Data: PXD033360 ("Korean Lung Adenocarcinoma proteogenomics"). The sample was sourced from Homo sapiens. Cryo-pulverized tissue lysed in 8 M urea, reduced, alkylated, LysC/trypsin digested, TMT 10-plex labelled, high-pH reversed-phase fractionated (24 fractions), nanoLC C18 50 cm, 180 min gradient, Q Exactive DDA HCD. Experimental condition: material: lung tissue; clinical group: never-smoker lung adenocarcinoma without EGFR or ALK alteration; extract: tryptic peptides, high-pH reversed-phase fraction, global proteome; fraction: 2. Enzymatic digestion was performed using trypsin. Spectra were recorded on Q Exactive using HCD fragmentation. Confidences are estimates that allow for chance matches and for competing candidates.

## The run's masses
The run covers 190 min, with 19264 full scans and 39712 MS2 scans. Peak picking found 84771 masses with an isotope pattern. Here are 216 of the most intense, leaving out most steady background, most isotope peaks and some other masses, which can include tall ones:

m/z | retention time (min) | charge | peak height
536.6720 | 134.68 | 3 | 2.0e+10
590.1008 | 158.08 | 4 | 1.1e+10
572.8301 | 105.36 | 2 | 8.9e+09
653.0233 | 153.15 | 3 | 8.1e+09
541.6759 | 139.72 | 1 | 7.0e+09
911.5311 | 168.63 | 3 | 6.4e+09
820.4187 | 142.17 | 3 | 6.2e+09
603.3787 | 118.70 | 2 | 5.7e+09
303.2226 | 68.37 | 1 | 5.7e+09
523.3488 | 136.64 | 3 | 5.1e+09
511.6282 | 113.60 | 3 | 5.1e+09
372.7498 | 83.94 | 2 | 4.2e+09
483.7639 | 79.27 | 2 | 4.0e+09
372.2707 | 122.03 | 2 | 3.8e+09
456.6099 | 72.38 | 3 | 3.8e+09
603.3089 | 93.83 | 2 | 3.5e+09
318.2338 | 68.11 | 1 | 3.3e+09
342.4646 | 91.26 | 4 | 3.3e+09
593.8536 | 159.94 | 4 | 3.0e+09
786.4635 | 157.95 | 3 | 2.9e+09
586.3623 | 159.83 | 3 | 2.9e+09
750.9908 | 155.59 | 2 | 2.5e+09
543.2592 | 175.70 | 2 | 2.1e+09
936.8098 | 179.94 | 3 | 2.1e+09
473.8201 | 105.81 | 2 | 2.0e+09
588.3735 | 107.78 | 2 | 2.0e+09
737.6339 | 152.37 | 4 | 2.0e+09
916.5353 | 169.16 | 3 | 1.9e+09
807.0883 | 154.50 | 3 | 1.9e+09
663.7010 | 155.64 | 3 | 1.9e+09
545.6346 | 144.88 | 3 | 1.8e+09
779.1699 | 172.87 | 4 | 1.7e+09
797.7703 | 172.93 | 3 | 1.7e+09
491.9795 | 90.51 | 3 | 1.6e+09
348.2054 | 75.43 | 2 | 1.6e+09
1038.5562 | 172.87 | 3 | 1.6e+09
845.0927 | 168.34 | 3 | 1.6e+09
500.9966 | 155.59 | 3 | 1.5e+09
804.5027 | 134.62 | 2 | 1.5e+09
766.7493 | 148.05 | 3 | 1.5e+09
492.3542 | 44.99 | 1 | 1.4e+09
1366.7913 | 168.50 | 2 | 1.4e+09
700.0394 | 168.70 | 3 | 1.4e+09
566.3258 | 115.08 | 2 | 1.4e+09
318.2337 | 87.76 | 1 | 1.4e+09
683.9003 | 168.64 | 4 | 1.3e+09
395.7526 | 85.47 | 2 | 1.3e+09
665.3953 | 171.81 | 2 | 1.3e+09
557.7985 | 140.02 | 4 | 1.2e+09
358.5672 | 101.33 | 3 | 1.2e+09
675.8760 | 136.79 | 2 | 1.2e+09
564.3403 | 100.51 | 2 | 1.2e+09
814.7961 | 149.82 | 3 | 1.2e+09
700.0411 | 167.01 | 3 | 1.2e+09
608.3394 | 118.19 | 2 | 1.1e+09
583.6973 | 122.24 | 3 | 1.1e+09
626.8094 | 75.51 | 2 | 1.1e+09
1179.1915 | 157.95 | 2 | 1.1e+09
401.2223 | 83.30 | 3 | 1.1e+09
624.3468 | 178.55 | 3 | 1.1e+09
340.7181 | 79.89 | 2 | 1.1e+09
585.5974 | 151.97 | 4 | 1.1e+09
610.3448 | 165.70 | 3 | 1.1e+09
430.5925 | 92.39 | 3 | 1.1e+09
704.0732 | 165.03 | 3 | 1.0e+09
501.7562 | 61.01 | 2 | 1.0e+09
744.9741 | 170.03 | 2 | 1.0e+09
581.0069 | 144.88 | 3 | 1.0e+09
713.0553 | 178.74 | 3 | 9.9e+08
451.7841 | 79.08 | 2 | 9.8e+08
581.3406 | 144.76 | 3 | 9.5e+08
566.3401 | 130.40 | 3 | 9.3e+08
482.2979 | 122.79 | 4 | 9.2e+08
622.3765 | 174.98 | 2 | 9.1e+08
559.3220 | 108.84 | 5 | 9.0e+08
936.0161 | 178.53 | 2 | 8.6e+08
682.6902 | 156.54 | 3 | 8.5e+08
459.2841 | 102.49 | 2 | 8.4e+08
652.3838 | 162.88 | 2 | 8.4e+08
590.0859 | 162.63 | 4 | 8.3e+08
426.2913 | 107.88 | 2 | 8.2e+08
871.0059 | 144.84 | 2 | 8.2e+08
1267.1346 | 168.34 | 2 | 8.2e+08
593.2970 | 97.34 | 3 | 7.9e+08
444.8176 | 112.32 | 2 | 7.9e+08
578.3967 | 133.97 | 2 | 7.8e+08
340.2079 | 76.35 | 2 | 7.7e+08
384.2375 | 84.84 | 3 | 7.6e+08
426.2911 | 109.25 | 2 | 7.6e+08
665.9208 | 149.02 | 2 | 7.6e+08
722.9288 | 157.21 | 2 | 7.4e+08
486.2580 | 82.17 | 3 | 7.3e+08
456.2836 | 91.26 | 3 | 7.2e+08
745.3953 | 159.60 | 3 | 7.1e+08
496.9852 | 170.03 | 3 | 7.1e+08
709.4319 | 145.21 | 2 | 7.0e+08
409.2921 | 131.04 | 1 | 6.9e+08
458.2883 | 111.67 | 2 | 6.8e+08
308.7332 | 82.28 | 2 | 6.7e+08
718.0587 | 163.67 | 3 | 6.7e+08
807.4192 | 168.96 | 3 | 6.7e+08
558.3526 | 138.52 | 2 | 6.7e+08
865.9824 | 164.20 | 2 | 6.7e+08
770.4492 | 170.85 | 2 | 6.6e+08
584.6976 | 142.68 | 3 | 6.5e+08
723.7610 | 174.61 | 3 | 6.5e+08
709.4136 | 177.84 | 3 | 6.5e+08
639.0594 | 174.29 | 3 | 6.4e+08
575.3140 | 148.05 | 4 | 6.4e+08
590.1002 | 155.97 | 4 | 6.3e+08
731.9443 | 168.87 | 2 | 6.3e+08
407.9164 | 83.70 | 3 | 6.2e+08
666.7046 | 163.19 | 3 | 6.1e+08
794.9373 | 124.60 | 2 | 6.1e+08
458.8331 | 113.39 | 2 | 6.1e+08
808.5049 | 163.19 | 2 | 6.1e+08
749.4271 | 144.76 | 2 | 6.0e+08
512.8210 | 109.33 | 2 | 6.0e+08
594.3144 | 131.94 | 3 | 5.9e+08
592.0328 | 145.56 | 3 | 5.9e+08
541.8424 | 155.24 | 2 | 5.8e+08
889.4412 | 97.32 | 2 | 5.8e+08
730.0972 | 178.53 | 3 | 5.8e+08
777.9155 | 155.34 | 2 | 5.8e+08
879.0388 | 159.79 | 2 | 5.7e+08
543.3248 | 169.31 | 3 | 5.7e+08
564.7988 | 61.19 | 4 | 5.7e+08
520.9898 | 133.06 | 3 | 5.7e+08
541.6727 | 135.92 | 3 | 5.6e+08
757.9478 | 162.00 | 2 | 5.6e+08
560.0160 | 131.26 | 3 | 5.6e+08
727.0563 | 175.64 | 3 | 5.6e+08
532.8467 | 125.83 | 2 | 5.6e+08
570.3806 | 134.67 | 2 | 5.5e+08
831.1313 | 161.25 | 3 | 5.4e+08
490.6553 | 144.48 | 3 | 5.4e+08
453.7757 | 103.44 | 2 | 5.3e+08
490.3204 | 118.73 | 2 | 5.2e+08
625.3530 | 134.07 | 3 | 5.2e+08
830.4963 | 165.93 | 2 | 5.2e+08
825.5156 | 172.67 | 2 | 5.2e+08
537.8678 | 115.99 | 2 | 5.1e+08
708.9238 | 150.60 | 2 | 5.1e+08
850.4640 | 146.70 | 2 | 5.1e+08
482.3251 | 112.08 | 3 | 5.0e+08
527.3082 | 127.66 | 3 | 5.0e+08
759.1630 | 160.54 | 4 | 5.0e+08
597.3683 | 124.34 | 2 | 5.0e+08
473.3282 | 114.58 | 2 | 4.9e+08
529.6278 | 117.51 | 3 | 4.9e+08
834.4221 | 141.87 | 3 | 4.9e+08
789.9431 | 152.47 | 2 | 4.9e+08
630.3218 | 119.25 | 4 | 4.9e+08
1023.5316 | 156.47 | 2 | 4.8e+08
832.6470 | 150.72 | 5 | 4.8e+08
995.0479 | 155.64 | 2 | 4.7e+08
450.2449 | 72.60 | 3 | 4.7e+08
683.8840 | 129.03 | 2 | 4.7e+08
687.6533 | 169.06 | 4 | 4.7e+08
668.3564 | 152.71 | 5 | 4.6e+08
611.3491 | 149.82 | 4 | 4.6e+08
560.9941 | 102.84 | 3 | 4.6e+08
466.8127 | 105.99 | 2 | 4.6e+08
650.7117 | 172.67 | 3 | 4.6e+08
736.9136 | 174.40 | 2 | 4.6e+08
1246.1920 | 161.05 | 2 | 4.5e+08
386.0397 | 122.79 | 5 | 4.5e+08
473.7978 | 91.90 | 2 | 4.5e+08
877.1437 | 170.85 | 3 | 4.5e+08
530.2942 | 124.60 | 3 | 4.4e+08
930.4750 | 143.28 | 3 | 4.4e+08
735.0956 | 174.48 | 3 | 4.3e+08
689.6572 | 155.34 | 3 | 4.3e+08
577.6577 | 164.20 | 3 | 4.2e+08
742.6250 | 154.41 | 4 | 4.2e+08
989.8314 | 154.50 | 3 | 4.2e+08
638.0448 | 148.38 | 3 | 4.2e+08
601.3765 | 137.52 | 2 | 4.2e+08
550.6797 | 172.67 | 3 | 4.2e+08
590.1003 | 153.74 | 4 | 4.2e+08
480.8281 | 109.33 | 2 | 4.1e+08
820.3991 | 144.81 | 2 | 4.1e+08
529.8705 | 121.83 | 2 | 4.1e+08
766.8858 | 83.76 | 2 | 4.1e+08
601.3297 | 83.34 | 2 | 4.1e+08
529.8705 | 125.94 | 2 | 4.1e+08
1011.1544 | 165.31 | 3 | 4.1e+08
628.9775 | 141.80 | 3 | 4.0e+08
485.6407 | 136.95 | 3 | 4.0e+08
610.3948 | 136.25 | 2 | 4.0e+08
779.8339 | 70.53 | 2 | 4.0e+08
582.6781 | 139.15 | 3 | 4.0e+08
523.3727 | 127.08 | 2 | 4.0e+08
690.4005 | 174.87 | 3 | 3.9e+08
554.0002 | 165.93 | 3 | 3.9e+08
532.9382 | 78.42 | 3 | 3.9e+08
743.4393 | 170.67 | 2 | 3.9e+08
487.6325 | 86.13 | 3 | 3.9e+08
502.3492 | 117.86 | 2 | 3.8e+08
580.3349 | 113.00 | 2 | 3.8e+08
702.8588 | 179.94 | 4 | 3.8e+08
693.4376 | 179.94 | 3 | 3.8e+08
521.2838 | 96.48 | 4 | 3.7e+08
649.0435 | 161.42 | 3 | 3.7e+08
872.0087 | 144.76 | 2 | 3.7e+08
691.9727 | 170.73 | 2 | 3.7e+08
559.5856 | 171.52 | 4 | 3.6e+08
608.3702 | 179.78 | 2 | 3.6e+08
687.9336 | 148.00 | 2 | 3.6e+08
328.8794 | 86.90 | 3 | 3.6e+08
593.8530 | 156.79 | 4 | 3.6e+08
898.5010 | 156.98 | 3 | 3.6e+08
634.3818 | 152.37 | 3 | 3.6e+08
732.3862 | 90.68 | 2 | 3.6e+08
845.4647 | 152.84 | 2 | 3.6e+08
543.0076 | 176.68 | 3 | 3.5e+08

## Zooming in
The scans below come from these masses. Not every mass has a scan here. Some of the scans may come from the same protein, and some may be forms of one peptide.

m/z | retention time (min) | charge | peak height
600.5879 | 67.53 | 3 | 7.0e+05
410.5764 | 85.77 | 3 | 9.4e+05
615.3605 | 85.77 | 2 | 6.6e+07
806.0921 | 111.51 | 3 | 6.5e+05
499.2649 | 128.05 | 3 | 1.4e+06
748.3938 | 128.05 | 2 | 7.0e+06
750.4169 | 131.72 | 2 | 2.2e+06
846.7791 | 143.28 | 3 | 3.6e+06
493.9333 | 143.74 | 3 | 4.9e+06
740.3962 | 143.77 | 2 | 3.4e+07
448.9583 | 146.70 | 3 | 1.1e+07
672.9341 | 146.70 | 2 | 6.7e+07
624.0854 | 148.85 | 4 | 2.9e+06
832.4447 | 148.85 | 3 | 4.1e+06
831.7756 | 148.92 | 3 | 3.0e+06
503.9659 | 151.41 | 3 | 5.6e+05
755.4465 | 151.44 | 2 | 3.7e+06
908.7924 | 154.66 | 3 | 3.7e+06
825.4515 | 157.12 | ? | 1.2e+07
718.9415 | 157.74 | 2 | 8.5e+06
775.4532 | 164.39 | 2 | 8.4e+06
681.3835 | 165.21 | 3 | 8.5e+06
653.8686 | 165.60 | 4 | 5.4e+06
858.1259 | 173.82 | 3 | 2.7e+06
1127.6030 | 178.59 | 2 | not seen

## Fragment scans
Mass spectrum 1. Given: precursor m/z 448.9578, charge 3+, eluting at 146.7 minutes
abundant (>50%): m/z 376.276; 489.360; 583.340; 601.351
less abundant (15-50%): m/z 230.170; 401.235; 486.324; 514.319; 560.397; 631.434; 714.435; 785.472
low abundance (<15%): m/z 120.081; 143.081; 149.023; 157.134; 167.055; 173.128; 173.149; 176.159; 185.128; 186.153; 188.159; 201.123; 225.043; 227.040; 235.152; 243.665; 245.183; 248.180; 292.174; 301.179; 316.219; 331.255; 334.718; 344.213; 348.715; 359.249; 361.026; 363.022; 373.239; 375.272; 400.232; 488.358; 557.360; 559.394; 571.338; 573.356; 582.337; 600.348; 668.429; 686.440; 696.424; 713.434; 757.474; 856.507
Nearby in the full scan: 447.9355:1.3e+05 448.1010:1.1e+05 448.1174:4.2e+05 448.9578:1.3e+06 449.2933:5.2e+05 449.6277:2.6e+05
Suggested sequence: (tmt)-NGLSLAALK(tmt) [99%]
Protein: Histone H1.5 (H1-5, P16401)
Marked peaks:
y(1): 376.276
b(4): 601.351
b(4)-H2O: 583.340
y(2): 489.360
y(3): 560.397
b(5): 714.435
b(3): 514.319
b(2): 401.235
whole tag: 230.170
b(6): 785.472
y(4): 631.434
a(3): 486.324
a(5): 686.440
a(4): 573.356
b(5)-H2O: 696.424
b(1): 344.213
internal LA-CO: 157.134
b(7): 856.507
a(2): 373.239
internal LS-CO: 173.128
y(1)-NH3: 359.249
internal LA: 185.128
a(6): 757.474
internal AA: 143.081
y(2)²⁺: 245.183
internal LS: 201.123
y(4)²⁺: 316.219

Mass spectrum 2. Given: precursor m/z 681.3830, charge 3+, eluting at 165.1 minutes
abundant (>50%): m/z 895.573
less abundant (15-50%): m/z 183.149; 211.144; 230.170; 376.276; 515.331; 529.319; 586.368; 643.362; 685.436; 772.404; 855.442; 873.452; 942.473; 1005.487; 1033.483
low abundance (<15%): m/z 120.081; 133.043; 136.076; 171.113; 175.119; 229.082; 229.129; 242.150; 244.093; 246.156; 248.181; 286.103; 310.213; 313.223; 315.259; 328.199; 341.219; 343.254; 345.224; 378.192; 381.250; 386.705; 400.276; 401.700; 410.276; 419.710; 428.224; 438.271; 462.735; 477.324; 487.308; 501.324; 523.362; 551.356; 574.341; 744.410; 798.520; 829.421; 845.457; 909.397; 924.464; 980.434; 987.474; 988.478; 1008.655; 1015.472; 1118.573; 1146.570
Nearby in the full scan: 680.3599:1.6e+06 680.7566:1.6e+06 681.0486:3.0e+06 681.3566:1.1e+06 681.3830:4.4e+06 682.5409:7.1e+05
Suggested sequence: (tmt)-LGENETC(cam)IPIVAGIVAR with an M+1 precursor [99%]
Protein: Mitochondrial glutathione transporter SLC25A40 (SLC25A40, Q8TBP6)
Marked peaks:
y(9): 895.573
y(7): 685.436
b(4): 643.362
internal IP-CO: 183.149
b(5): 772.404
whole tag: 230.170
b(7): 1033.483
internal IP: 211.144
y(6): 586.368
b(3): 529.319
a(7): 1005.487
b(6)-H2O: 855.442
y(5): 515.331
b(6): 873.452
b(1): 343.254
y(1): 175.119
immonium C(cam): 133.043
b(2): 400.276
internal PIV: 310.213
a(5): 744.410
y(8): 798.520
internal PIVAG: 438.271
internal IVAG: 341.219
a(3): 501.324
a(6): 845.457
b(8): 1146.570
internal PIVAGI: 551.356
a(1): 315.259
internal AGI: 242.150
y(2)-NH3: 229.129
internal VA: 171.113
b(7)-H2O: 1015.472
a(8): 1118.573
internal EN: 244.093
internal PIVA: 381.250
y(3): 345.224
y(10): 1008.655
y(3)-NH3: 328.199
y(2): 246.156

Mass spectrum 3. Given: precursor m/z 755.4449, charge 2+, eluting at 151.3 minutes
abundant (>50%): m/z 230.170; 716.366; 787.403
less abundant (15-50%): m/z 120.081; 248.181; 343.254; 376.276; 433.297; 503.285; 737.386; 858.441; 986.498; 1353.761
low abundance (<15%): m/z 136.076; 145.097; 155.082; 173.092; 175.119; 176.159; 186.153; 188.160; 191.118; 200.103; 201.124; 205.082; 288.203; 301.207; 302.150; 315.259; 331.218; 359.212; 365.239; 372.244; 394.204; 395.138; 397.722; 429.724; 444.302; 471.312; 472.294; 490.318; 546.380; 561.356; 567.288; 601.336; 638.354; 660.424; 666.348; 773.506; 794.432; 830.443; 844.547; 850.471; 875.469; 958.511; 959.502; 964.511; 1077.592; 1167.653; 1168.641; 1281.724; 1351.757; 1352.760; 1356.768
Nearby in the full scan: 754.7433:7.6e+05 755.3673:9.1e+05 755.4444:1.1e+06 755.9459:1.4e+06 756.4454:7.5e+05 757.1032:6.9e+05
Suggested sequence: (tmt)-IC(cam)YAINLGK(tmt) [99%]
Protein: DCC-interacting protein 13-beta (APPL2, Q8NEU8)
Marked peaks:
whole tag: 230.170
y(1): 376.276
y(2): 433.297
b(4): 737.386
b(1): 343.254
b(2): 503.285
a(1): 315.259
y(4): 660.424
b(3): 666.348
y(3): 546.380
y(5): 773.506
b(5): 850.471
a(3): 638.354
b(6): 964.511
y(6): 844.547
immonium Y: 136.076
internal C(cam)YA: 395.138
b(7): 1077.592

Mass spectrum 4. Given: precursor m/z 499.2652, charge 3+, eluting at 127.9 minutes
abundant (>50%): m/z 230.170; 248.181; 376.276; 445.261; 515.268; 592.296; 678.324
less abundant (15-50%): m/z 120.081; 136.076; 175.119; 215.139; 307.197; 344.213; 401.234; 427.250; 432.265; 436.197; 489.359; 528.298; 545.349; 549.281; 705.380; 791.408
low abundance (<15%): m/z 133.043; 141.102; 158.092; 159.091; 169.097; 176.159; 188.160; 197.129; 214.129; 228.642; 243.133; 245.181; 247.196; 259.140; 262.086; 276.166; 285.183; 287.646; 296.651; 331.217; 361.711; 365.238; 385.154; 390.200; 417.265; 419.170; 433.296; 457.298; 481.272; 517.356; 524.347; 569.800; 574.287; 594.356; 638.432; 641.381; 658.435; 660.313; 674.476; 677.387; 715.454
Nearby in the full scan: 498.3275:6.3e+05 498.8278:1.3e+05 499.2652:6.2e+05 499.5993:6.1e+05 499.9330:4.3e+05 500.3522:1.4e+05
Suggested sequence: (tmt)-NTM(ox)ILEIC(cam)TR [99%]
Protein: Complement C3 (C3, P01024)
Marked peaks:
b(3): 592.296
b(2): 445.261
whole tag: 230.170
y(5): 678.324
y(4): 549.281
y(1): 175.119
b(3)-CH4SO: 528.298
y(6): 791.408
b(4): 705.380
b(1): 344.213
b(2)-H2O: 427.250
y(3): 436.197
a(4): 677.387
b(4)-CH4SO: 641.381
y(3)-NH3: 419.170
y(5)-H2O: 660.313
a(2): 417.265
y(2)-NH3: 259.140
immonium C(cam): 133.043
y(2): 276.166
y(1)-NH3: 158.092
b(3)-H2O: 574.287

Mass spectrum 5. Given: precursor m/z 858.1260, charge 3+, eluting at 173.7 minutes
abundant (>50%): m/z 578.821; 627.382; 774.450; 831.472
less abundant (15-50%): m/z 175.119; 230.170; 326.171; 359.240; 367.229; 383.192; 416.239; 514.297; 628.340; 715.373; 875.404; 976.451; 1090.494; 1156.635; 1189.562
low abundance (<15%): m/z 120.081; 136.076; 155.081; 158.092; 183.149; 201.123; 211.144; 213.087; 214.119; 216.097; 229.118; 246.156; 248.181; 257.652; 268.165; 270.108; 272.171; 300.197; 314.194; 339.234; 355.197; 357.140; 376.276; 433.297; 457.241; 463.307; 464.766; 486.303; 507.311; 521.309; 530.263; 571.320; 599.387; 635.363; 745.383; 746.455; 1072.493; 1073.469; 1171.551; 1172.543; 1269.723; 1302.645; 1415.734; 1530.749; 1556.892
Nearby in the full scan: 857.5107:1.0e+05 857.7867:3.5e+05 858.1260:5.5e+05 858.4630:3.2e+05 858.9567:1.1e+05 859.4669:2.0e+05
Suggested sequence: unknown

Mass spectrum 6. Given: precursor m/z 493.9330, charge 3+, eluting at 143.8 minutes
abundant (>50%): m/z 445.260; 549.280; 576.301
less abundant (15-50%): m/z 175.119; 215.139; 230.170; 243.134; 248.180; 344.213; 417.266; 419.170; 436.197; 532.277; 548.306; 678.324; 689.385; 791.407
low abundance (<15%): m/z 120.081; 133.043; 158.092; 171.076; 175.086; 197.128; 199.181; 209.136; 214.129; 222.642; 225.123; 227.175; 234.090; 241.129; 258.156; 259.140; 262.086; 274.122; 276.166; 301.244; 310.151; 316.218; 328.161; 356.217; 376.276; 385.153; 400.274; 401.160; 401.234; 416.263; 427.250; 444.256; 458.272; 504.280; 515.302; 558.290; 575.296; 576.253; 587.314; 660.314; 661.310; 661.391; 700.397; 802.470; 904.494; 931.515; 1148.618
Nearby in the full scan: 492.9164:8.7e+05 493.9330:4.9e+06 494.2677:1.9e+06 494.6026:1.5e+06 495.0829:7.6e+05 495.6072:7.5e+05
Relative to scan 4, the neutral mass is about 16.00 Da lighter. Recurring here: that scan's b(1), b(2), y(1), y(2), y(3), y(4), y(5) and y(6). Shifted by that mass: that scan's b(3) to 576.301, b(4) to 689.385.
Suggested sequence: (tmt)-NTMILEIC(cam)TR [99%]
Protein: Complement C3 (C3, P01024)
Marked peaks:
b(2): 445.260
b(3): 576.301
y(4): 549.280
y(5): 678.324
b(4): 689.385
y(6): 791.407
b(1): 344.213
y(3): 436.197
a(2): 417.266
a(3): 548.306
whole tag: 230.170
y(1): 175.119
y(3)-NH3: 419.170
internal LE: 243.134
internal LE-CO: 215.139
y(2)-NH3: 259.140
y(2): 276.166
b(3)-H2O: 558.290
a(4): 661.391
b(2)-H2O: 427.250
immonium C(cam): 133.043
y(1)-NH3: 158.092
y(5)-H2O: 660.314
y(7): 904.494
internal C(cam)T: 262.086
b(5): 802.470
internal C(cam)T-CO: 234.090
internal IC(cam): 274.122
a(1): 316.218
internal IL-CO: 199.181
b(6): 931.515
internal IL: 227.175
y(2)-H2O: 258.156
internal ILE: 356.217
internal LE-H2O: 225.123

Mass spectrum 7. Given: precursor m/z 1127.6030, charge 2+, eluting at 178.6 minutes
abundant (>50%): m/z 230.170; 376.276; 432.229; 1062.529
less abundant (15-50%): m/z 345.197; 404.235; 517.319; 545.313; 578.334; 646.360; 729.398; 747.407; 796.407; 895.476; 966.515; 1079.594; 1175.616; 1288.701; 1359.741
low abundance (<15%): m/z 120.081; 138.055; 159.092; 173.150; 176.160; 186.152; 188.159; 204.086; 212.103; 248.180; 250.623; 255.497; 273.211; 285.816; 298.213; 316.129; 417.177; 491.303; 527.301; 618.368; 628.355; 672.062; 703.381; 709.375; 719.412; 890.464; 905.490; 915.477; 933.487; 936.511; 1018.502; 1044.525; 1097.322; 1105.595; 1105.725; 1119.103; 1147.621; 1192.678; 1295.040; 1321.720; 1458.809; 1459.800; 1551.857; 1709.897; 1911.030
Suggested sequence: (tmt)-DSITTWEILAVSMSDK(tmt) [99%]
Protein: Complement C3 (C3, P01024)
Marked peaks:
y(1): 376.276
whole tag: 230.170
b(2): 432.229
b(7): 1062.529
y(5): 796.407
b(3): 545.313
b(5): 747.407
b(1): 345.197
y(3): 578.334
b(4): 646.360
a(3): 517.319
y(8): 1079.594
y(7): 966.515
b(8): 1175.616
b(5)-H2O: 729.398
a(2): 404.235
y(6): 895.476
b(10): 1359.741
b(9): 1288.701
b(6): 933.487
y(4): 709.375
y(2): 491.303
y(10): 1321.720
y(9): 1192.678
b(6)-H2O: 915.477
a(4): 618.368
a(6): 905.490
y(13): 1709.897
a(5): 719.412
internal WE: 316.129
b(11): 1458.809
b(4)-H2O: 628.355
b(3)-H2O: 527.301
b(7)-H2O: 1044.525
immonium W: 159.092
a(8): 1147.621
internal TWE: 417.177
internal ILA: 298.213

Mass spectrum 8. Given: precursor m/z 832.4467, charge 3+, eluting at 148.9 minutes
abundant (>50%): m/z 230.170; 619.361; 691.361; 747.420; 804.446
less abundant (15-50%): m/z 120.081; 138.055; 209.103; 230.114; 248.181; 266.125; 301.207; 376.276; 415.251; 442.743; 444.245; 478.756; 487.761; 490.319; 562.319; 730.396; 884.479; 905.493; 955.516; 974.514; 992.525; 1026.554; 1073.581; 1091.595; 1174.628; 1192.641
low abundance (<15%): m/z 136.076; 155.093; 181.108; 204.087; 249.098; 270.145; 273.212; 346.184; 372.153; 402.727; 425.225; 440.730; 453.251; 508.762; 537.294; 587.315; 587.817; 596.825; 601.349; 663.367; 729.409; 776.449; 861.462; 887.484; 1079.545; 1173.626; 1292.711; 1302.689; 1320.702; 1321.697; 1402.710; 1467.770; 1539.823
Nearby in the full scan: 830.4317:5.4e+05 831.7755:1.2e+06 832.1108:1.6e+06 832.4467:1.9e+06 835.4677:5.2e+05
Suggested sequence: (tmt)-ANFELTSVTQFAAHQENK(tmt) with an M+2 precursor [99%]
Protein: DCC-interacting protein 13-beta (APPL2, Q8NEU8)
Marked peaks:
b(4): 691.361
whole tag: 230.170
y(4): 747.420
y(3): 619.361
b(5): 804.446
y(2): 490.319
y(1): 376.276
y(5): 884.479
b(6): 905.493
b(7)-H2O: 974.514
b(7): 992.525
y(5)²⁺: 442.743
y(6): 955.516
b(3): 562.319
y(4)-NH3: 730.396
b(9): 1192.641
b(2): 415.251
y(7): 1026.554
internal TQ: 230.114
b(9)-H2O: 1174.628
immonium F: 120.081
b(8): 1091.595
b(8)-H2O: 1073.581
internal AH: 209.103
b(1): 301.207
internal HQ: 266.125
y(8): 1173.626
a(4): 663.367
b(6)-H2O: 887.484
y(4)-H2O: 729.409
y(8)²⁺ iso1: 587.817
a(1): 273.212
b(10) iso1: 1321.697
y(8)²⁺: 587.315
internal QEN: 372.153
b(10): 1320.702
y(3)-H2O: 601.349
internal AH-CO: 181.108
a(10): 1292.711
a(5): 776.449
b(10)-H2O: 1302.689
b(11): 1467.770

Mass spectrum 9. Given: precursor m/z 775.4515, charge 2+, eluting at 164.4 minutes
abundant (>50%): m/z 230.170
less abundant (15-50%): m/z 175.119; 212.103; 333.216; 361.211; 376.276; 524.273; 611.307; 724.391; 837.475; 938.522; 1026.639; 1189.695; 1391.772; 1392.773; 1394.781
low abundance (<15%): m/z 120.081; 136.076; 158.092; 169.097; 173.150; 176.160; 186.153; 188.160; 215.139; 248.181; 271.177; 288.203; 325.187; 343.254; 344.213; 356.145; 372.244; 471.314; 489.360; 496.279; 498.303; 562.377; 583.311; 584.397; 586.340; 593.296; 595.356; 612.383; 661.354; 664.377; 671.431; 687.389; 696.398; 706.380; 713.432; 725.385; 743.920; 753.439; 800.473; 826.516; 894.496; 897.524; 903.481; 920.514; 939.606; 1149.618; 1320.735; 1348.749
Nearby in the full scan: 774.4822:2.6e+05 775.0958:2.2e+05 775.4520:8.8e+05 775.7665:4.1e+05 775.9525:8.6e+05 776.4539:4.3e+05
Suggested sequence: (tmt)-MYSIITPNILR [99%]
Protein: Complement C3 (C3, P01024)
Marked peaks:
whole tag: 230.170
y(1): 175.119
b(4): 724.391
b(5): 837.475
b(3): 611.307
b(1): 361.211
b(6): 938.522
y(10): 1189.695
internal PN: 212.103
a(1): 333.216
y(9): 1026.639
b(2): 524.273
internal PNI: 325.187
y(7): 826.516
y(5): 612.383
y(6)-NH3: 696.398
y(10)²⁺: 595.356
b(8): 1149.618
b(4)-H2O: 706.380
immonium Y: 136.076
y(6): 713.432
a(2): 496.279
y(8): 939.606
y(1)-NH3: 158.092
y(2)-NH3: 271.177
y(4)-NH3: 498.303
y(10)-H2O²⁺: 586.340
b(3)-H2O: 593.296
b(6)-H2O: 920.514
y(2): 288.203
a(3): 583.311
internal IT: 215.139

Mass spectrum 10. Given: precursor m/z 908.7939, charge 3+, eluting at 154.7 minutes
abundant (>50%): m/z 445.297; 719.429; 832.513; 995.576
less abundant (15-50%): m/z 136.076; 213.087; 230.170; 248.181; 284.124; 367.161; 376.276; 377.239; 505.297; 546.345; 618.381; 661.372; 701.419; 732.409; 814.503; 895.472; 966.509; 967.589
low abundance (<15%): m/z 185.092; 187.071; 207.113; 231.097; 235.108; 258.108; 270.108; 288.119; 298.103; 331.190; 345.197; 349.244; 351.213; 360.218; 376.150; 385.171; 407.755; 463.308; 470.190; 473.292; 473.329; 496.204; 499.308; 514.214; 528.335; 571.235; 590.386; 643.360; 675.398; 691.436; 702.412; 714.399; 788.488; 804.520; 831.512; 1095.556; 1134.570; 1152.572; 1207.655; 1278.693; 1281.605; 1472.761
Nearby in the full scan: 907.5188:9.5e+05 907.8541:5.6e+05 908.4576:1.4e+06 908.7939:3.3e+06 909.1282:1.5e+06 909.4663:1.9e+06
Suggested sequence: (tmt)-FQLTLYPDATEGEAYADM(ox)SK(tmt) [90%]
Protein: Intermembrane lipid transfer protein VPS13C (VPS13C, Q709C8)
Marked peaks:
b(6): 995.576
b(5): 832.513
b(4): 719.429
y(2)-H2O: 445.297
whole tag: 230.170
y(5)-CH4SO: 732.409
immonium Y: 136.076
y(3)-CH4SO: 546.345
internal PD: 213.087
internal PDA: 284.124
y(4)-CH4SO: 661.372
b(2): 505.297
b(3): 618.381
y(6)-CH4SO: 895.472
b(4)-H2O: 701.419
b(5)-H2O: 814.503
y(1): 376.276
b(1): 377.239
y(7)-CH4SO: 966.509
y(2): 463.308
a(5): 804.520
y(9)-CH4SO: 1152.572
b(8): 1207.655
internal PDAT: 385.171
internal DA: 187.071
internal DAT-H2O: 270.108
internal YPD: 376.150
internal GEA: 258.108
internal AY: 235.108
internal DAT: 288.119
a(3): 590.386
internal PD-CO: 185.092
internal AY-CO: 207.113
internal TE: 231.097
b(9): 1278.693
internal PDATE: 514.214
a(1): 349.244
internal PDATEG: 571.235
a(4): 691.436
y(8)-CH4SO: 1095.556

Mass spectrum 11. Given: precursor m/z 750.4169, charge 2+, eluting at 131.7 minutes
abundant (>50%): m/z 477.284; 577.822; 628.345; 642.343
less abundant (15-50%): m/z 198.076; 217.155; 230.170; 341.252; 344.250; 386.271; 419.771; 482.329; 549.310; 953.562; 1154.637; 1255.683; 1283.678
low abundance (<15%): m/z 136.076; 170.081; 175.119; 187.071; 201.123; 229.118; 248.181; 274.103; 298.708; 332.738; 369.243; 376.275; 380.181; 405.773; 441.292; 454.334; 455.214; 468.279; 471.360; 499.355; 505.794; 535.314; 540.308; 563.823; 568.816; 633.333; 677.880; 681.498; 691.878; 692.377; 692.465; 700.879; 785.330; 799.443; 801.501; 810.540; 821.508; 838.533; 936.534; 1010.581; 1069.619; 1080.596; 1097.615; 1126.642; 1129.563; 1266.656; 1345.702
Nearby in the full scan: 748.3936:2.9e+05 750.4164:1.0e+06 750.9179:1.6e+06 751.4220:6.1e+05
Suggested sequence: (tmt)-RIPIEDGSGEVV [99%]
Protein: Complement C3 (C3, P01024)
Marked peaks:
b(10)²⁺: 642.343
b(6)²⁺: 477.284
b(9)²⁺: 577.822
b(10): 1283.678
a(10): 1255.683
b(1): 386.271
b(2)-NH3: 482.329
b(6): 953.562
whole tag: 230.170
b(9): 1154.637
y(2): 217.155
b(8)²⁺: 549.310
b(4)-NH3: 692.465
internal GE: 187.071
b(7)²⁺: 505.794
b(5): 838.533
a(2): 471.360
b(2): 499.355
b(9)-H2O²⁺: 568.816
internal EV-CO: 201.123
a(8): 1069.619
b(8): 1097.615
b(6)-NH3: 936.534
b(5)-NH3: 821.508
a(5): 810.540
internal SGE: 274.103
a(9): 1126.642
internal EV: 229.118
b(7): 1010.581
b(8)-H2O²⁺: 540.308
b(10)-NH3: 1266.656
b(8)-NH3: 1080.596
internal PIED: 455.214
b(6)-H2O²⁺: 468.279
b(10)-H2O²⁺: 633.333
b(11)²⁺: 691.878

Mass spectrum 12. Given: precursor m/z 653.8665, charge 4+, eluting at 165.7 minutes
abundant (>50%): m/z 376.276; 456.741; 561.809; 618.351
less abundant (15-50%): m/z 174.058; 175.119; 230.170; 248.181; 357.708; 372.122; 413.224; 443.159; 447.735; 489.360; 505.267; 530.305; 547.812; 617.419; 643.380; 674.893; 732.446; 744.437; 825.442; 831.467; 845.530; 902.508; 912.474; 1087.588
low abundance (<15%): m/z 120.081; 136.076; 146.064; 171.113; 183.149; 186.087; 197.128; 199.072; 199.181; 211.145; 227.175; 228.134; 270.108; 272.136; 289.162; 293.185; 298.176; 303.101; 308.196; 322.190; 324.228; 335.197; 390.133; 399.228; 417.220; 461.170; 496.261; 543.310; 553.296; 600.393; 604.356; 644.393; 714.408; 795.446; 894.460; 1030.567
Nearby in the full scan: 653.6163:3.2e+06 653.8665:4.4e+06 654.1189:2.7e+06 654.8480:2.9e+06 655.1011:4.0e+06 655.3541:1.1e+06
Suggested sequence: (tmt)-NAQM(ox)AQSPILLLGGAASTLLQNR [99%]
Protein: 2-hydroxyacyl-CoA lyase 2 (ILVBL, A1L0T0)
Marked peaks:
whole tag: 230.170
y(4): 530.305
y(7): 831.467
y(1): 175.119
b(6)-CH4SO: 825.442
b(7)-CH4SO: 912.474
y(11): 1087.588
y(8): 902.508
y(6): 744.437
y(3): 417.220
y(2)-NH3: 272.136
y(2): 289.162
b(3): 543.310
y(10): 1030.567

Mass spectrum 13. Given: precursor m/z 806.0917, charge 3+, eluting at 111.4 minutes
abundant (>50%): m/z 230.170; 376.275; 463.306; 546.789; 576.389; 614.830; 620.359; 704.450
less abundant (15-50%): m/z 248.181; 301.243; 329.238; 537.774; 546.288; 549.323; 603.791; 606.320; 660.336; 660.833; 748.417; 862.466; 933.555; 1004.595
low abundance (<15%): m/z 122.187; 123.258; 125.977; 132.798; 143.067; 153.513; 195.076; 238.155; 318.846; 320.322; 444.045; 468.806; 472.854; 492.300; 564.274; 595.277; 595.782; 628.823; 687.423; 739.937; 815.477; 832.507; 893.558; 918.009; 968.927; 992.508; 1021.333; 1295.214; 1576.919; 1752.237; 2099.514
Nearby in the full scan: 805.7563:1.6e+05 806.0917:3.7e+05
Suggested sequence: (tmt)-VYGAQNEM(ox)C(cam)LATQQLSK(tmt) with an M+1 precursor [90%]
Protein: DCC-interacting protein 13-beta (APPL2, Q8NEU8)
Marked peaks:
whole tag: 230.170
y(3): 576.389
y(2): 463.306
y(1): 376.275
y(4): 704.450
b(4): 620.359
y(7): 1004.595
b(5): 748.417
y(6): 933.555
b(6): 862.466
b(1): 329.238
b(3): 549.323
a(1): 301.243
y(4)-NH3: 687.423
y(5)-NH3: 815.477
b(2): 492.300
y(5): 832.507

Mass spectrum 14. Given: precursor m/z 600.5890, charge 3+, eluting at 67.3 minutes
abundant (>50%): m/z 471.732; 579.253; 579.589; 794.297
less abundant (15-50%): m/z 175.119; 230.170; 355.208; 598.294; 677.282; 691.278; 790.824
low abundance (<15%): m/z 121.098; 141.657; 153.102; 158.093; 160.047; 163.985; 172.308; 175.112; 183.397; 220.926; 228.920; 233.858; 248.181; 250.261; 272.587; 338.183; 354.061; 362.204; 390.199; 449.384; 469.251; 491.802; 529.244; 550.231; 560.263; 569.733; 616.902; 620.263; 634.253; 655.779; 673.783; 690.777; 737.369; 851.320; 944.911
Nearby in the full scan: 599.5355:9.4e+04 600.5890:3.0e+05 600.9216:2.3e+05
Suggested sequence: (tmt)-C(cam)C(cam)EDGMRENPM(ox)R [98%]
Protein: Complement C3 (C3, P01024)
Marked peaks:
prec-CH4SO³⁺ iso1: 579.589
prec-CH4SO³⁺: 579.253
b(4): 794.297
y(1): 175.119
whole tag: 230.170
b(9)²⁺: 691.278
y(5)-CH4SO: 598.294
y(3)-CH4SO: 355.208
b(5): 851.320
b(7)²⁺: 569.733
b(8)²⁺: 634.253
y(4)-CH4SO: 469.251
b(2): 550.231
y(1)-NH3: 158.093
b(1): 390.199
a(1): 362.204

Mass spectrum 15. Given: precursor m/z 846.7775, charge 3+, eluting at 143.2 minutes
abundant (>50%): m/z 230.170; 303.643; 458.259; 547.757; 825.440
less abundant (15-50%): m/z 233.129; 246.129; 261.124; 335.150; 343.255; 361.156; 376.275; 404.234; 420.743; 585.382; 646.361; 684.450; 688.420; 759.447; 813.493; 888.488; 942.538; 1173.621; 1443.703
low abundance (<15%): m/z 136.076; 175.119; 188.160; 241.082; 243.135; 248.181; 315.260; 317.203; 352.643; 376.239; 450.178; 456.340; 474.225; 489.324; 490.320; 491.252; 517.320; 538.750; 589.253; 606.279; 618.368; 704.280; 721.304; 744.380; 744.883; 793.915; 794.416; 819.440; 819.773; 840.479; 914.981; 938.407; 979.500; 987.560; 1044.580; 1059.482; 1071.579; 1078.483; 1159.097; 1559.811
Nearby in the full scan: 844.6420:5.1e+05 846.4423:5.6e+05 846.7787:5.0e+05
Suggested sequence: (tmt)-SSLELEVGEIASDGSM(ox)PTNK(tmt) [90%]
Protein: Intermembrane lipid transfer protein VPS13C (VPS13C, Q709C8)
Marked peaks:
prec-CH4SO³⁺: 825.440
whole tag: 230.170
b(6): 888.488
b(4): 646.361
y(4): 688.420
b(9): 1173.621
y(1): 376.275
b(5): 759.447
b(2): 404.234
b(7): 987.560
b(1): 317.203
b(3): 517.320
y(2): 490.320
b(8): 1044.580
a(4): 618.368
a(3): 489.324
a(2): 376.239
b(13): 1559.811

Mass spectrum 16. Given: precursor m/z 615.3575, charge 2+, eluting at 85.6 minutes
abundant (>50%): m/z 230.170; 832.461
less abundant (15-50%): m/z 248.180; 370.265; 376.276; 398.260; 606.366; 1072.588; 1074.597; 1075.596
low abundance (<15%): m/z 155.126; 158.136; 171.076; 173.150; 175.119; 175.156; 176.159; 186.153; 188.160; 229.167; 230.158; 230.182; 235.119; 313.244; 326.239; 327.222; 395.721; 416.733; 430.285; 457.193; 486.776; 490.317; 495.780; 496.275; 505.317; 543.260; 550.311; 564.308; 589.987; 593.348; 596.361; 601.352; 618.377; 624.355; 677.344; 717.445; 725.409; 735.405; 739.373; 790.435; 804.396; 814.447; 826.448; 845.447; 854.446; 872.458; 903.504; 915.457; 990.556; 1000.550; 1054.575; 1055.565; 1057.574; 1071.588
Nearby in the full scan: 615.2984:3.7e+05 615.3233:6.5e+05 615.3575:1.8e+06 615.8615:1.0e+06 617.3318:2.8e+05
Suggested sequence: (tmt)-PAPETEK(tmt) [99%]
Protein: Complement C3 (C3, P01024)
Marked peaks:
whole tag: 230.170
y(5): 832.461
b(2): 398.260
y(1): 376.276
a(2): 370.265
y(3): 606.366
y(6): 903.504
b(4): 624.355
y(2): 505.317
b(6): 854.446
y(4): 735.405
a(4): 596.361
a(6): 826.448
internal PETE: 457.193
b(1): 327.222
y(5)-H2O: 814.447
b(5): 725.409
y(5)²⁺: 416.733

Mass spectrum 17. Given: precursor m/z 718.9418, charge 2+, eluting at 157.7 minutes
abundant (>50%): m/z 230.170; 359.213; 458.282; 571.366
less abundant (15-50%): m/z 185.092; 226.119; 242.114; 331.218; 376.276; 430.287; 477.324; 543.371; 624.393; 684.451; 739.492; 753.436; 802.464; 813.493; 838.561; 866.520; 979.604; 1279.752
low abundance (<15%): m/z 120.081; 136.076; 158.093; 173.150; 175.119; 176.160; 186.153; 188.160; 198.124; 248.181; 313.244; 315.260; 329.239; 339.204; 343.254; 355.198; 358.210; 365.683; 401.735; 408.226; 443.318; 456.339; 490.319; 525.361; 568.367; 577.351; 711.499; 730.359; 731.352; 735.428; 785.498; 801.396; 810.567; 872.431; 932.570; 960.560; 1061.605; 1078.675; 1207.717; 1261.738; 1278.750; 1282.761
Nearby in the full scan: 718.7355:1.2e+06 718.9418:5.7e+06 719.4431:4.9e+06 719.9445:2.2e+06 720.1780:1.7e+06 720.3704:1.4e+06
Suggested sequence: (tmt)-EVILEFTK(tmt) [99%]
Protein: Intermembrane lipid transfer protein VPS13C (VPS13C, Q709C8)
Marked peaks:
whole tag: 230.170
b(1): 359.213
b(2): 458.282
b(3): 571.366
y(1): 376.276
b(5): 813.493
a(1): 331.218
y(3): 624.393
b(4): 684.451
a(3): 543.371
y(5): 866.520
y(4): 753.436
y(2): 477.324
a(2): 430.287
y(6): 979.604
b(6): 960.560
y(7): 1078.675
immonium F: 120.081
y(4)-H2O: 735.428
a(5): 785.498
b(7): 1061.605
a(6): 932.570

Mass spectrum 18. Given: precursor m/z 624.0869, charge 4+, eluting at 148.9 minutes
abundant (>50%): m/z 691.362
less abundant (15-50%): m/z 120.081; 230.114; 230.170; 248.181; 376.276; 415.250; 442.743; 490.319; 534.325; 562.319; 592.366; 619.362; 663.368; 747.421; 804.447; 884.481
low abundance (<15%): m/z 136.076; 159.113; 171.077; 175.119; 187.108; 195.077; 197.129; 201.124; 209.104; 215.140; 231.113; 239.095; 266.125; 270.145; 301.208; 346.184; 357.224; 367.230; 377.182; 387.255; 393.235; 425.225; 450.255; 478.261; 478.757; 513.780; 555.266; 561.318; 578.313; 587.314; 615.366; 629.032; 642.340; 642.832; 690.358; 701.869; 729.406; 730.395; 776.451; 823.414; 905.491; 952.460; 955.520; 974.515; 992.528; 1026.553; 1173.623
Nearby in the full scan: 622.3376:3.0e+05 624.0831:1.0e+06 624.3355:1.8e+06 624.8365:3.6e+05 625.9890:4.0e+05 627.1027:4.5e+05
Suggested sequence: (tmt)-ANFELTSVTQFAAHQENK(tmt) [99%]
Protein: DCC-interacting protein 13-beta (APPL2, Q8NEU8)
Marked peaks:
b(4): 691.362
whole tag: 230.170
b(3): 562.319
y(4): 747.421
b(2): 415.250
immonium F: 120.081
y(3): 619.362
y(1): 376.276
b(5): 804.447
y(5): 884.481
y(2): 490.319
y(5)²⁺: 442.743
internal TQ: 230.114
a(3): 534.325
a(4): 663.368
y(10)²⁺: 701.869
b(7)-H2O: 974.515
y(8)²⁺: 587.314
y(6): 955.520
y(4)-NH3: 730.395
b(1): 301.208
y(7): 1026.553
internal SV-CO: 159.113
internal TQF: 377.182
y(8)-H2O²⁺: 578.313
y(6)²⁺: 478.261
y(7)²⁺: 513.780
internal AH: 209.104
y(9)-NH3²⁺: 642.832
b(6): 905.491
internal HQ: 266.125
b(7): 992.528
internal LT: 215.140
y(4)-H2O: 729.406
y(9)-H2O²⁺: 642.340
internal LT-H2O: 197.129
a(5): 776.451
a(2): 387.255
y(8): 1173.623
internal VT: 201.124
internal SV: 187.108

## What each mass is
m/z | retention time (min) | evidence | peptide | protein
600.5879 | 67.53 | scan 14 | (tmt)-C(cam)C(cam)EDGMRENPM(ox)R | C3
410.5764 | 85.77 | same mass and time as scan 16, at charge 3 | (tmt)-PAPETEK(tmt) | C3
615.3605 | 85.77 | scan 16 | (tmt)-PAPETEK(tmt) | C3
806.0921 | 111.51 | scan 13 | (tmt)-VYGAQNEM(ox)C(cam)LATQQLSK(tmt) with an M+1 precursor | APPL2
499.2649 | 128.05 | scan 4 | (tmt)-NTM(ox)ILEIC(cam)TR | C3
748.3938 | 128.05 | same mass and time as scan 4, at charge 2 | (tmt)-NTM(ox)ILEIC(cam)TR | C3
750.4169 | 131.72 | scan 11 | (tmt)-RIPIEDGSGEVV | C3
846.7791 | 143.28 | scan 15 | (tmt)-SSLELEVGEIASDGSM(ox)PTNK(tmt) | VPS13C
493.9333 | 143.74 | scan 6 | (tmt)-NTMILEIC(cam)TR | C3
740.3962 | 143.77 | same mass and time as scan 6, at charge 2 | (tmt)-NTMILEIC(cam)TR | C3
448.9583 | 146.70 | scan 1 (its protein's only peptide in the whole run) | (tmt)-NGLSLAALK(tmt) | H1-5 (rests on one peptide)
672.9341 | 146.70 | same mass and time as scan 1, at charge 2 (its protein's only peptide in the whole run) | (tmt)-NGLSLAALK(tmt) | H1-5 (rests on one peptide)
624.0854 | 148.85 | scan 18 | (tmt)-ANFELTSVTQFAAHQENK(tmt) | APPL2
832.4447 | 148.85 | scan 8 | (tmt)-ANFELTSVTQFAAHQENK(tmt) with an M+2 precursor | APPL2
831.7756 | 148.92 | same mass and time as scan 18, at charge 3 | (tmt)-ANFELTSVTQFAAHQENK(tmt) | APPL2
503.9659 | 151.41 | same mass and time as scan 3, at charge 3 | (tmt)-IC(cam)YAINLGK(tmt) | APPL2
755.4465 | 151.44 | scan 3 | (tmt)-IC(cam)YAINLGK(tmt) | APPL2
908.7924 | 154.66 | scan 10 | (tmt)-FQLTLYPDATEGEAYADM(ox)SK(tmt) | VPS13C
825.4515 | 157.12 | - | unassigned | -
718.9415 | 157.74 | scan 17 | (tmt)-EVILEFTK(tmt) | VPS13C
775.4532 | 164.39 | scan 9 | (tmt)-MYSIITPNILR | C3
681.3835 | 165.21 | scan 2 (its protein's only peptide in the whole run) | (tmt)-LGENETC(cam)IPIVAGIVAR with an M+1 precursor | SLC25A40 (rests on one peptide)
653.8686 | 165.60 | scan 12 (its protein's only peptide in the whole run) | (tmt)-NAQM(ox)AQSPILLLGGAASTLLQNR | ILVBL (rests on one peptide)
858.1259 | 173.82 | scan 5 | unassigned | -
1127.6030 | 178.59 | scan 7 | (tmt)-DSITTWEILAVSMSDK(tmt) | C3

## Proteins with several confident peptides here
- Scans 3, 8, 13 and 18: 3 peptides of DCC-interacting protein 13-beta (APPL2, Q8NEU8). These scans cover residues 47-63, 556-573 and 605-613 of its 664 residues.
- Scans 4, 6, 7, 9, 11, 14 and 16: 6 peptides of Complement C3 (C3, P01024). These scans cover residues 25-35, 290-301, 693-704, 797-812, 1369-1375 and 1382-1391 of its 1663 residues.
- Scans 10, 15 and 17: 3 peptides of Intermembrane lipid transfer protein VPS13C (VPS13C, Q709C8). These scans cover residues 919-926, 1672-1691 and 2878-2897 of its 3753 residues.